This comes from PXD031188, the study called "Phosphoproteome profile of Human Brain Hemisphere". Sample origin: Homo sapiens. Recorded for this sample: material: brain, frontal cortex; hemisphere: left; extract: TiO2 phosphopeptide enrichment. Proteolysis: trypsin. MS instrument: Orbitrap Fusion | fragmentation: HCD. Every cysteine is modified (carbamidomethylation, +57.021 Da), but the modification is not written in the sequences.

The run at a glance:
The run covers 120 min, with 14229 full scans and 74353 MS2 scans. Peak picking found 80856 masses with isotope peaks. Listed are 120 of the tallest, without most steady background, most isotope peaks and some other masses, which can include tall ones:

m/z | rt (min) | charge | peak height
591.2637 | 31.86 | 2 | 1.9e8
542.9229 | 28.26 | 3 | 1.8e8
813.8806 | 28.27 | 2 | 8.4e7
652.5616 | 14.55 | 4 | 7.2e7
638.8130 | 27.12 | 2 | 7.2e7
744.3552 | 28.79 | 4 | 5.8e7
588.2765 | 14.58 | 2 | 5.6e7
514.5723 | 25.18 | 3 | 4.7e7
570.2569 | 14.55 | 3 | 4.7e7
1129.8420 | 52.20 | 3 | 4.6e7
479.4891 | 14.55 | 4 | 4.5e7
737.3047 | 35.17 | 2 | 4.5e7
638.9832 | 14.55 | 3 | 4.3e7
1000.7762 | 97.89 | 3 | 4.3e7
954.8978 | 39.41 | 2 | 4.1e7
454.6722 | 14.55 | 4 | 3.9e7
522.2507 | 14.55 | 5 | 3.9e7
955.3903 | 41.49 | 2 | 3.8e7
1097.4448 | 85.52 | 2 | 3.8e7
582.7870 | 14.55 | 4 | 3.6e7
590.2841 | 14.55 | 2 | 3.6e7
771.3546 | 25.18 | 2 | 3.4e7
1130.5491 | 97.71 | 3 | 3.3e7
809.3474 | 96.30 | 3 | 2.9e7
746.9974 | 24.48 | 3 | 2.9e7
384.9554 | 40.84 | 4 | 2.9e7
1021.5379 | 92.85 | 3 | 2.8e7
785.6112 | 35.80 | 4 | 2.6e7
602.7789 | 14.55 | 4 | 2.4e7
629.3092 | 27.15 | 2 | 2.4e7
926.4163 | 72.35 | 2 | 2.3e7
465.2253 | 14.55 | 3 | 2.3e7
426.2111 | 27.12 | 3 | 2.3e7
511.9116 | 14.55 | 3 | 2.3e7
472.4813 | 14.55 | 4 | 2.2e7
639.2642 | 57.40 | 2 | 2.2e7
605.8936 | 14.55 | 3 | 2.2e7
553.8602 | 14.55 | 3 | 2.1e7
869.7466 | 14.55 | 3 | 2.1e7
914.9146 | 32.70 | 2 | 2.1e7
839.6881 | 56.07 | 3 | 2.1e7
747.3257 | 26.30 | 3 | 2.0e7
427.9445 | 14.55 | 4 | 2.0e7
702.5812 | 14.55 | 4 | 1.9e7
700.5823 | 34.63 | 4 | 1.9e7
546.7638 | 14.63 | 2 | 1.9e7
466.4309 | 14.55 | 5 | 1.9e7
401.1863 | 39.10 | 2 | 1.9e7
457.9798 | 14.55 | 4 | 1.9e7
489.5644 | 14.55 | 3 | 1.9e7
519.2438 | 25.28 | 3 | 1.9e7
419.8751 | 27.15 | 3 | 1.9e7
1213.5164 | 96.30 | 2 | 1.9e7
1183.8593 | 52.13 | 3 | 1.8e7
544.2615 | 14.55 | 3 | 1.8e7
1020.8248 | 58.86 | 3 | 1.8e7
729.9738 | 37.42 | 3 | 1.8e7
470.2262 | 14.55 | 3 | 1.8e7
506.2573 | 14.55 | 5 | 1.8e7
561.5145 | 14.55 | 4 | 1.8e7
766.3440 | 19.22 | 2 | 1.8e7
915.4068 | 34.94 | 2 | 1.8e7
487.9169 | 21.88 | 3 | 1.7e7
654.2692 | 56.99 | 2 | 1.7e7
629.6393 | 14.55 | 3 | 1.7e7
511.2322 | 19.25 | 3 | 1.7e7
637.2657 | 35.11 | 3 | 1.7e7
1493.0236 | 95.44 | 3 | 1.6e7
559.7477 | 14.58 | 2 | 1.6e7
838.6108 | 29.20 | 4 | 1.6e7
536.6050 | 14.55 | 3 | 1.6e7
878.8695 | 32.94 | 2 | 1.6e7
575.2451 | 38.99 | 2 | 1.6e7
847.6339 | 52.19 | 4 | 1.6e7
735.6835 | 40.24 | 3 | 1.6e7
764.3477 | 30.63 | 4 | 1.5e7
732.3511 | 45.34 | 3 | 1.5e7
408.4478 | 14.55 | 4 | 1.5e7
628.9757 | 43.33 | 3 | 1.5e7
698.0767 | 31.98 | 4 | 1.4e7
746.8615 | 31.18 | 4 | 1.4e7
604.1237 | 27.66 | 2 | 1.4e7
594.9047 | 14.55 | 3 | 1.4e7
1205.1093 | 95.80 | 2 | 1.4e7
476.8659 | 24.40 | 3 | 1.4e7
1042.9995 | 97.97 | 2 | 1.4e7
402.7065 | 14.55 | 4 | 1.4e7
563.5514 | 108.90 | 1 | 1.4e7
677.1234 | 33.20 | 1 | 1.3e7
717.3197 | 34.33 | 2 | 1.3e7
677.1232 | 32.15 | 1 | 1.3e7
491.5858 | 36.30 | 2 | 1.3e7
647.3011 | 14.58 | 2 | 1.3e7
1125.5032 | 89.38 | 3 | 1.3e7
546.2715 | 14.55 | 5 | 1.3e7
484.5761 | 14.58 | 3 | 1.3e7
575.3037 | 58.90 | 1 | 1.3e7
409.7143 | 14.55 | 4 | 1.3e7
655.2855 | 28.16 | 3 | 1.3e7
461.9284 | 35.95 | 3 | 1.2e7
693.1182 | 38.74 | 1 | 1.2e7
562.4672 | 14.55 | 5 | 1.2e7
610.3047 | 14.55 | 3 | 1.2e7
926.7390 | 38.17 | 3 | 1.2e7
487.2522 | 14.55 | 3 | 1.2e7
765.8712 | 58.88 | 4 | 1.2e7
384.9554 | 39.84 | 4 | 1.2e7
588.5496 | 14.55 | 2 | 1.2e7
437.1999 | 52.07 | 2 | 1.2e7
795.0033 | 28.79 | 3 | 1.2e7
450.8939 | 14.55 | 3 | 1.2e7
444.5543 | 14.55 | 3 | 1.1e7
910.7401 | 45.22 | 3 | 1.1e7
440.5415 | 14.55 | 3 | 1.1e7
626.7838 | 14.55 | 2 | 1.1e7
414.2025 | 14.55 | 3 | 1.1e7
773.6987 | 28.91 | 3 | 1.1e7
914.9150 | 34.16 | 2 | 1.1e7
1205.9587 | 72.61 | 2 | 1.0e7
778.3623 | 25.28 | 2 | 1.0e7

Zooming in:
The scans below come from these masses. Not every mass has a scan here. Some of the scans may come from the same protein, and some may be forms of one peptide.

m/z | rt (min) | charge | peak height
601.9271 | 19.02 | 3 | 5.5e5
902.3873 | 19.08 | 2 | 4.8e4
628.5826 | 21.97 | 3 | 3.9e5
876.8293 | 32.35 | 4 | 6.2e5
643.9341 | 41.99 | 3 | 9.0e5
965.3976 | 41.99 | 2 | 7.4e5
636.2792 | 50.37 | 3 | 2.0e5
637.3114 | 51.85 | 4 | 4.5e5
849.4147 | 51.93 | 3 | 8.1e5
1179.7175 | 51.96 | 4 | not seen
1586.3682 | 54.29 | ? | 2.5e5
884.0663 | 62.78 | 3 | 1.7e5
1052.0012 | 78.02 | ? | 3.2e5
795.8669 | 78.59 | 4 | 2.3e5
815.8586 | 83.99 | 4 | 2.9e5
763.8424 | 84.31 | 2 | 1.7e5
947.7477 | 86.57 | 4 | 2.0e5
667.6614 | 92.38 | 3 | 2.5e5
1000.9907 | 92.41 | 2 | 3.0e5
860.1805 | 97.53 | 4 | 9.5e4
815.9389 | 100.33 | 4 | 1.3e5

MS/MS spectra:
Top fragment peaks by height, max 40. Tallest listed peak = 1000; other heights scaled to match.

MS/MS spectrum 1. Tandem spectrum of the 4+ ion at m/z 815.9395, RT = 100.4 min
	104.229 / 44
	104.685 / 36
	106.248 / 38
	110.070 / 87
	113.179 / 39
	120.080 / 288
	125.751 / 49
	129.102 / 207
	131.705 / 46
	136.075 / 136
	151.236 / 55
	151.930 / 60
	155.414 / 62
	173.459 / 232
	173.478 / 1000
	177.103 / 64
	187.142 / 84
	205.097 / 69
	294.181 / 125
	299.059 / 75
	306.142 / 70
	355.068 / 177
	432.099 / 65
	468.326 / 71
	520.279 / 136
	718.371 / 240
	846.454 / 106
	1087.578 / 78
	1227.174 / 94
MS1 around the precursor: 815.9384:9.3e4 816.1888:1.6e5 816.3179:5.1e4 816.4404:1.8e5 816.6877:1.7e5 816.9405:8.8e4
Best match: FGTECTLGYLDLLEHVLVILQKPTPEFK
Match probability: 0.60
Runners-up: n/a
From: Talin-2 (TLN2, Q9Y4G6), if the peptide is right
Annotated peaks: 110.07 (imm H); 120.08 (imm F); 129.10 (y1-H2O); 136.08 (imm Y); 177.10 (a2); 205.10 (b2); 294.18 (y2); 306.14 (b3); 520.28 (y4); 718.37 (y6); 1087.58 (b19++)

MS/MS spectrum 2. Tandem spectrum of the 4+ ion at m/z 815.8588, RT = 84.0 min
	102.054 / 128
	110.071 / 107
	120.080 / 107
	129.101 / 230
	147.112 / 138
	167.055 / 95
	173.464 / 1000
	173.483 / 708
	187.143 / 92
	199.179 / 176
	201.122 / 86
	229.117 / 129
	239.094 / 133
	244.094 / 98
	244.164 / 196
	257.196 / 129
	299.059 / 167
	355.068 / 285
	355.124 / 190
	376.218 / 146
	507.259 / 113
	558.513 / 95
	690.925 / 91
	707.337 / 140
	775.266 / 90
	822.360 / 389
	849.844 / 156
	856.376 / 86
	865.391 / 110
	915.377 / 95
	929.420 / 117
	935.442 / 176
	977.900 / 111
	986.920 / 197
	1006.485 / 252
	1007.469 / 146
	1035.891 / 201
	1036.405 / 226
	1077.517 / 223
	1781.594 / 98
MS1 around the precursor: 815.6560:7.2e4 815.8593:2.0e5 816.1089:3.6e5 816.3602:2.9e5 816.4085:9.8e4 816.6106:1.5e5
Best match: KKS(+79.97)EPSS(+79.97)PDHGSSTIEQDLAALDAEMTQK
Match probability: 0.20
Runners-up: KKSEPS(+79.97)S(+79.97)PDHGSSTIEQDLAALDAEMTQK (0.15); KKSEPSS(+79.97)PDHGSS(+79.97)TIEQDLAALDAEMTQK (0.10); KKSEPSS(+79.97)PDHGS(+79.97)STIEQDLAALDAEMTQK (0.10)
Localization is not certain.
From: 1-phosphatidylinositol 4,5-bisphosphate phosphodiesterase beta-1 (PLCB1, Q9NQ66), if the peptide is right
Annotated peaks, taking the likeliest candidate: 102.05 (imm E); 110.07 (imm H); 129.10 (b2++); 147.11 (y1); 257.20 (b2); 376.22 (y3); 507.26 (y4); 690.93 (b18+++); 707.34 (y6); 822.36 (y7); 849.84 (b15++); 935.44 (y8); 986.92 (b18-H3PO4++); 1006.49 (y9); 1035.89 (b18++); 1077.52 (y10)

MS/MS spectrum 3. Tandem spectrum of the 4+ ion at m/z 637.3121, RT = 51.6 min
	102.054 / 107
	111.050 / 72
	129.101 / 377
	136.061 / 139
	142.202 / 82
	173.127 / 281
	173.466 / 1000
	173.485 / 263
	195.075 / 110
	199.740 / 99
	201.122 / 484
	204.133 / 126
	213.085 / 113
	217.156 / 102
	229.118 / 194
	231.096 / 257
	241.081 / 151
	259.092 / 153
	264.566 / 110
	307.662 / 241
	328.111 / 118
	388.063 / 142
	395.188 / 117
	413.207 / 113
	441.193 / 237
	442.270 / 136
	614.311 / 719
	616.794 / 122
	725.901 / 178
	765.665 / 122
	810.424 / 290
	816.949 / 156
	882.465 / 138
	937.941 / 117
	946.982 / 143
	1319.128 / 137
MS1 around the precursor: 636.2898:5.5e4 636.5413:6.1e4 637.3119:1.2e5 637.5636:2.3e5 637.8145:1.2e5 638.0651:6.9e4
Best match: EESLVEELS(+79.97)PASEKKPVPPSEGK
Match probability: 0.85
Runners-up: n/a
From: Bcl-2-like protein 13 (BCL2L13, Q9BXK5)
Annotated peaks: 102.05 (a1); 129.10 (y1-H2O); 204.13 (y2); 231.10 (a2); 241.08 (b2-H2O); 259.09 (b2); 307.66 (y6++); 328.11 (b3-H2O); 441.19 (b4-H2O); 614.31 (y6); 725.90 (y14++); 810.42 (y8); 816.95 (y16-H3PO4++)

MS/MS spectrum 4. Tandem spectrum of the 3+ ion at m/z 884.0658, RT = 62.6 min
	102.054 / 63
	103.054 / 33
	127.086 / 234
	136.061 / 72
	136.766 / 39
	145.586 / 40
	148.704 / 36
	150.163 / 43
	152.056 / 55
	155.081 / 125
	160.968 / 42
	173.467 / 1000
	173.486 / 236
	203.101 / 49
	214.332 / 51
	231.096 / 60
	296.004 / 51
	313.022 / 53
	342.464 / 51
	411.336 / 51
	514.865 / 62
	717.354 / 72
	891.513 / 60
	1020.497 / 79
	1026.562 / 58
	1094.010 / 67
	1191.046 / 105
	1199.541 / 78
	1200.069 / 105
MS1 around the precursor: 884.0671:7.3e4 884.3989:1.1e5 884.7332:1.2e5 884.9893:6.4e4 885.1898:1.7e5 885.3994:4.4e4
Best match: GPPDFSSDEEREPT(+79.97)PVLGSGAAAAGR
Match probability: 0.30
Runners-up: GPPDFSS(+79.97)DEEREPTPVLGSGAAAAGR (0.15); GPPDFS(+79.97)SDEEREPTPVLGSGAAAAGR (0.15)
Localization is not certain.
From: Lamina-associated polypeptide 2, isoform alpha (TMPO, P42166), if the peptide is right
Annotated peaks, taking the likeliest candidate: 102.05 (imm E); 127.09 (a2); 155.08 (b2); 717.35 (y9); 1026.56 (y12); 1191.05 (y23-H2O++)

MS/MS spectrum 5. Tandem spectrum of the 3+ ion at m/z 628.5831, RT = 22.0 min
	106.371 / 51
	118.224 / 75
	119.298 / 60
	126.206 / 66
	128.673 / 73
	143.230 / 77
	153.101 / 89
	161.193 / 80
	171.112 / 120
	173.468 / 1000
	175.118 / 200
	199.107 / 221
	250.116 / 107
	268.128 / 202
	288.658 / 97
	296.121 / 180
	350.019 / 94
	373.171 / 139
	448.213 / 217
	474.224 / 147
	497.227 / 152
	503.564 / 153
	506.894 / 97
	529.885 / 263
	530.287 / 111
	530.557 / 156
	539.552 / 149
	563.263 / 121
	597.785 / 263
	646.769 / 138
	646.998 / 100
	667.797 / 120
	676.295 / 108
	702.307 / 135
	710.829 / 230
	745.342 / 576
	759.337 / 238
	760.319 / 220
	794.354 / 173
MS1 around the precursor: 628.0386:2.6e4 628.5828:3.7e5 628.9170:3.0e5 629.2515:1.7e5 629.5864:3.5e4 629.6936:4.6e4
Best match: TPS(+79.97)PESHRS(+79.97)PAEGSER
Match probability: 0.55
Runners-up: TPS(+79.97)PES(+79.97)HRSPAEGSER (0.30)
Localization is not certain.
From: Microtubule-associated protein 1S (MAP1S, Q66K74)
Annotated peaks, taking the likeliest candidate: 171.11 (a2); 175.12 (y1); 199.11 (b2); 268.13 (b3-H3PO4); 373.17 (y7++); 448.21 (y4); 597.79 (y11-H3PO4++); 646.77 (y11++); 710.83 (y13-H3PO4++); 745.34 (y7)

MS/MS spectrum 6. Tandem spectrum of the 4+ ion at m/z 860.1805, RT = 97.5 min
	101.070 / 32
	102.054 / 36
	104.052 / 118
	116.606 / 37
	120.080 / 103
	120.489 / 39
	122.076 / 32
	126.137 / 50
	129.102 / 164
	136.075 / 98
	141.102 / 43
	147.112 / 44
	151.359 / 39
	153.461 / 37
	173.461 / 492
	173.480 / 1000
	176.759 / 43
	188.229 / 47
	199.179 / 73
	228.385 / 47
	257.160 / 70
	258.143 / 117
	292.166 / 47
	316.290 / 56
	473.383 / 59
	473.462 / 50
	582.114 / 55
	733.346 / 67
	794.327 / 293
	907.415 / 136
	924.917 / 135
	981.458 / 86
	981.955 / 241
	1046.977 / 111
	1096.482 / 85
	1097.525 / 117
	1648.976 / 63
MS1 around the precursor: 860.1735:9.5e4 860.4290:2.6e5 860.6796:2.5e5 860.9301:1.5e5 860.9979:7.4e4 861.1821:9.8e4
Best match: VDSDKEDDITELKTGSDLMVLLLLGDESMQK
Match probability: 0.60
Runners-up: n/a
From: Rap1 GTPase-GDP dissociation stimulator 1 (RAP1GDS1, P52306), if the peptide is right
Annotated peaks: 101.07 (imm Q); 102.05 (imm E); 104.05 (imm M); 129.10 (y1-H2O); 147.11 (y1); 257.16 (y2-H2O); 258.14 (y2-NH3); 794.33 (y7); 907.42 (y8); 924.92 (b17++); 981.46 (b18++); 1046.98 (b19++)

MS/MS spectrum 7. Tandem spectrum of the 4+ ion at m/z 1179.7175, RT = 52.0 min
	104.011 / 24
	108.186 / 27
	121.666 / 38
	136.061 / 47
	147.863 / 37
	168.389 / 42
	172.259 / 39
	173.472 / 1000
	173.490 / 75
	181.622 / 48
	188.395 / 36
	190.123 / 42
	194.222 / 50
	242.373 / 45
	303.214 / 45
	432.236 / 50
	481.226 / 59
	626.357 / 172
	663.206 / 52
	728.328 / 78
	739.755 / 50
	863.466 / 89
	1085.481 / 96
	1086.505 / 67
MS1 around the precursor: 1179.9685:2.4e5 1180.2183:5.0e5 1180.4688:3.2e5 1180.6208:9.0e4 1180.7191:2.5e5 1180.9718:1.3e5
Best match: RQQDAEIEDNTNGS(+79.97)PASEDTPEEEEEEEEEEEPAS(+79.97)PPERK
Match probability: 0.35
Runners-up: RQQDAEIEDNTNGSPASEDT(+79.97)PEEEEEEEEEEEPAS(+79.97)PPERK (0.15); RQQDAEIEDNTNGSPAS(+79.97)EDTPEEEEEEEEEEEPAS(+79.97)PPERK (0.05)
Localization is not certain.
From: Ephexin-1 (NGEF, Q8N5V2), if the peptide is right
Annotated peaks, taking the likeliest candidate: 303.21 (y2); 432.24 (y8-H3PO4++); 481.23 (y8++); 626.36 (y5); 728.33 (b6); 863.47 (y8-H3PO4); 1085.48 (b9)

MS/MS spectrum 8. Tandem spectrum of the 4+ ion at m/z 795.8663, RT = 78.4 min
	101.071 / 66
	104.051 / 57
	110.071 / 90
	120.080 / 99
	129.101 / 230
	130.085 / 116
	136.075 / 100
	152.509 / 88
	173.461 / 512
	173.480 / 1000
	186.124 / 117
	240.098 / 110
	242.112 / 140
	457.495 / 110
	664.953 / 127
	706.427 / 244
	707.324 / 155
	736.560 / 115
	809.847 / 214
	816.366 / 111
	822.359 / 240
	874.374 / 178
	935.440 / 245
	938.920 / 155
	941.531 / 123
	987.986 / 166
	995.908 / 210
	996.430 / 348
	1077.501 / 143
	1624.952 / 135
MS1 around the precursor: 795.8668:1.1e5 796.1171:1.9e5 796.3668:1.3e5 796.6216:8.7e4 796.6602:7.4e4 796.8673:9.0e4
Best match: KKSEPSS(+79.97)PDHGSSTIEQDLAALDAEMTQK
Match probability: 0.25
Runners-up: KKS(+79.97)EPSSPDHGSSTIEQDLAALDAEMTQK (0.10); KKSEPS(+79.97)SPDHGSSTIEQDLAALDAEMTQK (0.05); KKSEPSSPDHGSS(+79.97)TIEQDLAALDAEMTQK (0.05)
Localization is not certain.
From: 1-phosphatidylinositol 4,5-bisphosphate phosphodiesterase beta-1 (PLCB1, Q9NQ66), if the peptide is right
Annotated peaks, taking the likeliest candidate: 101.07 (imm Q); 104.05 (imm M); 110.07 (imm H); 129.10 (b2++); 130.09 (y1-NH3); 707.32 (y6); 809.85 (b15++); 822.36 (y7); 874.37 (b16++); 935.44 (y8); 995.91 (b18++); 1077.50 (y10)

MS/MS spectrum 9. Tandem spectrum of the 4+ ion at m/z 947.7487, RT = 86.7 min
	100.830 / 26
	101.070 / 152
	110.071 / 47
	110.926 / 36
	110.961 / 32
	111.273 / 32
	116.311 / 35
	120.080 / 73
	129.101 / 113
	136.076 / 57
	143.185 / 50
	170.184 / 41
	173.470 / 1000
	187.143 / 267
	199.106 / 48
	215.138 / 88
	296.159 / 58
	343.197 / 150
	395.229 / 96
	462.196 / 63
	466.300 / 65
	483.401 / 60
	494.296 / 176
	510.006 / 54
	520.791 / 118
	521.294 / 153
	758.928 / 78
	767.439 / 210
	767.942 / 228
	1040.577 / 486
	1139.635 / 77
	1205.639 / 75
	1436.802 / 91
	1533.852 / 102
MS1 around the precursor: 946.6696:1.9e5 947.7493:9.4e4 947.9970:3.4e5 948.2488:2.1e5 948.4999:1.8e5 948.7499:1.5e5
Best match: TIQFVDWCPTGFKVGINYQPPTVVPGGDLAKVQR
Match probability: 0.60
Runners-up: n/a
From: Tubulin alpha-1A chain (TUBA1A, Q71U36) (or a close relative), if the peptide is right
Annotated peaks: 101.07 (imm Q); 120.08 (imm F); 136.08 (imm Y); 187.14 (a2); 199.11 (int PT); 215.14 (b2); 296.16 (int PPT); 343.20 (b3); 395.23 (int PPTV); 494.30 (int PPTVV); 520.79 (y10++); 521.29 (y10++ iso1); 758.93 (y15-NH3++); 767.44 (y15++); 767.94 (y15++ iso1); 1040.58 (y10); 1139.64 (y11); 1436.80 (y14); 1533.85 (y15)

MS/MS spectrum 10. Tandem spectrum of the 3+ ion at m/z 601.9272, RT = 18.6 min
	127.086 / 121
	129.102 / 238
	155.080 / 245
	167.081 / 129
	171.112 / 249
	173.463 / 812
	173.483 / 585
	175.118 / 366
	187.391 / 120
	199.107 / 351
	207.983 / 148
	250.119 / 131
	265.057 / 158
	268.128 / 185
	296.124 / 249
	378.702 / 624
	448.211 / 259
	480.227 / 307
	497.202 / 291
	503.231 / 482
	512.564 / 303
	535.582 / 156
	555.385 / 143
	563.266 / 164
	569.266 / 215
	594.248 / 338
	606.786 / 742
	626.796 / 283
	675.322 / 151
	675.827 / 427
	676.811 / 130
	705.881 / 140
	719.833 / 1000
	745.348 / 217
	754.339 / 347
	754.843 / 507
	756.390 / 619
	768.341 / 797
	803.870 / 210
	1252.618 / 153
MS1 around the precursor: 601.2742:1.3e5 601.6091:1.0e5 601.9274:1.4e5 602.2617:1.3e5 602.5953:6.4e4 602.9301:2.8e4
Best match: TPS(+79.97)PESHRSPAEGSER
Match probability: 0.90
Runners-up: n/a
From: Microtubule-associated protein 1S (MAP1S, Q66K74)
Annotated peaks: 171.11 (a2); 175.12 (y1); 199.11 (b2); 268.13 (b3-H3PO4); 448.21 (y4); 480.23 (y13+++); 563.27 (y10++); 569.27 (p-H3PO4+++); 606.79 (y11++); 719.83 (y13++); 745.35 (y7); 754.34 (y14-H3PO4++); 754.84 (y14-H3PO4++ iso1)

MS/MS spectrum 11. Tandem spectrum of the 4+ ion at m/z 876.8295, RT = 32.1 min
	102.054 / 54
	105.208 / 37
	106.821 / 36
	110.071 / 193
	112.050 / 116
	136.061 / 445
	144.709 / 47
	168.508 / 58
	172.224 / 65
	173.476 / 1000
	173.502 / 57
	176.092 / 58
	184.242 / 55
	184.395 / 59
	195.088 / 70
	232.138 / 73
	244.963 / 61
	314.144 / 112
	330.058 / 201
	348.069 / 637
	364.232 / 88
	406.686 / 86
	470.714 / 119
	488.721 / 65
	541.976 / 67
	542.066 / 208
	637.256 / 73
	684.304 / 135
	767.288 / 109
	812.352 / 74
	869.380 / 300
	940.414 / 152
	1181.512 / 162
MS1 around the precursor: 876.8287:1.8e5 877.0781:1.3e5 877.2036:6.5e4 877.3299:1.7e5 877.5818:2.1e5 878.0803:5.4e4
Best match: LIHGEDS(+79.97)DSEGEEEGRGSS(+79.97)GCSEAGGAGHEEGR
Match probability: 0.10
Runners-up: LIHGEDS(+79.97)DSEGEEEGRGS(+79.97)SGCSEAGGAGHEEGR (0.10); LIHGEDS(+79.97)DSEGEEEGRGSSGCS(+79.97)EAGGAGHEEGR (0.05); LIHGEDSDS(+79.97)EGEEEGRGSS(+79.97)GCSEAGGAGHEEGR (0.05)
Localization is not certain.
From: (E3-independent) E2 ubiquitin-conjugating enzyme (UBE2O, Q9C0C9), if the peptide is right
Annotated peaks, taking the likeliest candidate: 102.05 (imm E); 110.07 (imm H); 232.14 (y2); 314.14 (y5++); 364.23 (b3); 406.69 (y8++); 470.71 (y10++); 684.30 (y6); 812.35 (y8); 869.38 (y9); 940.41 (y10)

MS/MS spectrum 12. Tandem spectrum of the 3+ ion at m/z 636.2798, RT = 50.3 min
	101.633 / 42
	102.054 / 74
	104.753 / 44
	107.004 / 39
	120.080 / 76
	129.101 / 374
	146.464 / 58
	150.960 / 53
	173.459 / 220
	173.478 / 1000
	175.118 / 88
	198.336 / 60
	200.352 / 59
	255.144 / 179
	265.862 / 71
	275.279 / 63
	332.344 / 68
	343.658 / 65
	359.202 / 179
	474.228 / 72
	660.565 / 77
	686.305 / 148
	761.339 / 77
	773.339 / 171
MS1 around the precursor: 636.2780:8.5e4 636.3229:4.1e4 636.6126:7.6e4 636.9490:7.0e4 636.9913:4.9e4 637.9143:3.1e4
Best match: S(+79.97)GKYDLDFKSPDDPSR
Match probability: 0.85
Runners-up: n/a
From: Alpha-enolase (ENO1, P06733)
Annotated peaks: 120.08 (imm F); 175.12 (y1); 255.14 (b3-H3PO4); 343.66 (y6++); 359.20 (y3); 474.23 (y4); 686.31 (y6); 761.34 (b7-H3PO4); 773.34 (y7)

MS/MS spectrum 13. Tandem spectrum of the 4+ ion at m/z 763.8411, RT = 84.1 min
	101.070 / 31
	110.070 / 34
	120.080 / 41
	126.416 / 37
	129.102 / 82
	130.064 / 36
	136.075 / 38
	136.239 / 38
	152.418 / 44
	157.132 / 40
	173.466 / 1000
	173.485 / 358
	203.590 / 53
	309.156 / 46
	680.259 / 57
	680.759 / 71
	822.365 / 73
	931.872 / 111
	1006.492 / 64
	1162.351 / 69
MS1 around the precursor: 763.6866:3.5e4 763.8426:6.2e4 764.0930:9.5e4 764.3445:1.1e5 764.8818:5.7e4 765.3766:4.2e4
Best match: KSEPSS(+79.97)PDHGSSTIEQDLAALDAEMTQK
Match probability: 0.25
Runners-up: KS(+79.97)EPSSPDHGSSTIEQDLAALDAEMTQK (0.10); KSEPS(+79.97)SPDHGSSTIEQDLAALDAEMTQK (0.05); KSEPSSPDHGSS(+79.97)TIEQDLAALDAEMTQK (0.05)
Localization is not certain.
From: 1-phosphatidylinositol 4,5-bisphosphate phosphodiesterase beta-1 (PLCB1, Q9NQ66), if the peptide is right
Annotated peaks, taking the likeliest candidate: 101.07 (imm Q); 110.07 (imm H); 129.10 (y1-H2O); 680.26 (b13-H2O++); 680.76 (b13-NH3++); 822.37 (y7); 931.87 (b17++); 1006.49 (y9)

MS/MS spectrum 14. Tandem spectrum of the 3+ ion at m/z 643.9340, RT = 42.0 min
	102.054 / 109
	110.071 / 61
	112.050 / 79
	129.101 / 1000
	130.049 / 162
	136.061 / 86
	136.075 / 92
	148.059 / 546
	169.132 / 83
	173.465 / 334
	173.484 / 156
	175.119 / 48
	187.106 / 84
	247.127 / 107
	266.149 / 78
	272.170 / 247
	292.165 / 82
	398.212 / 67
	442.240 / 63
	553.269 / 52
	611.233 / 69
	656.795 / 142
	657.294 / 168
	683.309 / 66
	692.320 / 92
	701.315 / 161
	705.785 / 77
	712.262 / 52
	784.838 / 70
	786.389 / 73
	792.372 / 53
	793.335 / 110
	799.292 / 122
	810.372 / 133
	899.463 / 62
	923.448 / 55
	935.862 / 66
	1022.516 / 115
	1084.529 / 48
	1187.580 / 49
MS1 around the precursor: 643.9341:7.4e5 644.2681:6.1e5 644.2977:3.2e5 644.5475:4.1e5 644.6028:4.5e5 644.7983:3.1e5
Best match: VKGSNYHLS(+79.97)DNDASDVE
Match probability: 0.90
Runners-up: n/a
From: Proton myo-inositol cotransporter (SLC2A13, Q96QE2)
Annotated peaks: 102.05 (imm E); 110.07 (imm H); 130.05 (y1-H2O); 136.08 (imm Y); 148.06 (y1); 247.13 (y2); 656.80 (b12-H3PO4++); 657.29 (b12-H3PO4++ iso1); 692.32 (b13-H3PO4++); 705.79 (b12++); 786.39 (b7); 793.34 (b15-H3PO4++); 899.46 (b8)

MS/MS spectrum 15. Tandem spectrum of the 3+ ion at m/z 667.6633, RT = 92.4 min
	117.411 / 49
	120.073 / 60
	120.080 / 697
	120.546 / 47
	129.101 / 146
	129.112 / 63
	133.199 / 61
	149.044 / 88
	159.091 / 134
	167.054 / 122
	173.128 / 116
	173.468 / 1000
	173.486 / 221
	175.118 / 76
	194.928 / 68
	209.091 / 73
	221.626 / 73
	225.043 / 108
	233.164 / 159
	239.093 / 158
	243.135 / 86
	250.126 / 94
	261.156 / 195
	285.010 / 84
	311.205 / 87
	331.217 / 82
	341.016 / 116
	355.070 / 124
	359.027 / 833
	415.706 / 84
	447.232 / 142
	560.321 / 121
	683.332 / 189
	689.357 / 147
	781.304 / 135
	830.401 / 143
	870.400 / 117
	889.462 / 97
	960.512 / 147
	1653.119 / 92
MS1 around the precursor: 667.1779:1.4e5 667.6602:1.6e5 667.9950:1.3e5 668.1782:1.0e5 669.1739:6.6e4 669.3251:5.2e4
Best match: S(+79.97)LKEENFIASIELWNK
Match probability: 0.99
Runners-up: n/a
From: MAP kinase-activating death domain protein (MADD, Q8WXG6)
Annotated peaks: 120.08 (imm F); 129.10 (y1-H2O); 159.09 (imm W); 261.16 (y2); 311.21 (b3-H3PO4); 415.71 (b7-H3PO4++); 447.23 (y3); 560.32 (y4); 683.33 (b6-H3PO4); 689.36 (y5); 781.30 (b6); 830.40 (b7-H3PO4); 889.46 (y7); 960.51 (y8)

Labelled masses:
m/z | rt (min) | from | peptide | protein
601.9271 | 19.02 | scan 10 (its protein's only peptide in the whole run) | TPS(+79.97)PESHRSPAEGSER | MAP1S (rests on one peptide)
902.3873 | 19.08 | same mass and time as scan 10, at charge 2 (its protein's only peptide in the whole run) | TPS(+79.97)PESHRSPAEGSER | MAP1S (rests on one peptide)
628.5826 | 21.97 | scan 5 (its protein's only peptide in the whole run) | TPS(+79.97)PESHRS(+79.97)PAEGSER (site uncertain) | MAP1S (rests on one peptide)
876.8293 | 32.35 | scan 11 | LIHGEDS(+79.97)DSEGEEEGRGSS(+79.97)GCSEAGGAGHEEGR (only a guess) | UBE2O, if the peptide is right
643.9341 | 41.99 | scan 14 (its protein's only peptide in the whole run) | VKGSNYHLS(+79.97)DNDASDVE | SLC2A13 (rests on one peptide)
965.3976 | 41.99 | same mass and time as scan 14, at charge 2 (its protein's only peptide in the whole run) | VKGSNYHLS(+79.97)DNDASDVE | SLC2A13 (rests on one peptide)
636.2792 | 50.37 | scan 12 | S(+79.97)GKYDLDFKSPDDPSR | ENO1
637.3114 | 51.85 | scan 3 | EESLVEELS(+79.97)PASEKKPVPPSEGK | BCL2L13
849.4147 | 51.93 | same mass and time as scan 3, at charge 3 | EESLVEELS(+79.97)PASEKKPVPPSEGK | BCL2L13
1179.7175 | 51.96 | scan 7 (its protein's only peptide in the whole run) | RQQDAEIEDNTNGS(+79.97)PASEDTPEEEEEEEEEEEPAS(+79.97)PPERK (only a guess) | NGEF, if the peptide is right (rests on one peptide)
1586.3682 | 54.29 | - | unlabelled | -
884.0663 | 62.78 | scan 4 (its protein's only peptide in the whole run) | GPPDFSSDEEREPT(+79.97)PVLGSGAAAAGR (only a guess) | TMPO, if the peptide is right (rests on one peptide)
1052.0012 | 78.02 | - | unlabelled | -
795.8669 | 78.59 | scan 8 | KKSEPSS(+79.97)PDHGSSTIEQDLAALDAEMTQK (only a guess) | PLCB1, if the peptide is right
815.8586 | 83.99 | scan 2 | KKS(+79.97)EPSS(+79.97)PDHGSSTIEQDLAALDAEMTQK (only a guess) | PLCB1, if the peptide is right
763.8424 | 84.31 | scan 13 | KSEPSS(+79.97)PDHGSSTIEQDLAALDAEMTQK (only a guess) | PLCB1, if the peptide is right
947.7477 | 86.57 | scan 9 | TIQFVDWCPTGFKVGINYQPPTVVPGGDLAKVQR (uncertain) | TUBA1A (or a close relative), if the peptide is right
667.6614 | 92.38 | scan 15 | S(+79.97)LKEENFIASIELWNK | MADD
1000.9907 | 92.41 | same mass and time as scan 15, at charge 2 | S(+79.97)LKEENFIASIELWNK | MADD
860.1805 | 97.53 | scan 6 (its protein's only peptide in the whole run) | VDSDKEDDITELKTGSDLMVLLLLGDESMQK (uncertain) | RAP1GDS1, if the peptide is right (rests on one peptide)
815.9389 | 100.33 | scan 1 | FGTECTLGYLDLLEHVLVILQKPTPEFK (uncertain) | TLN2, if the peptide is right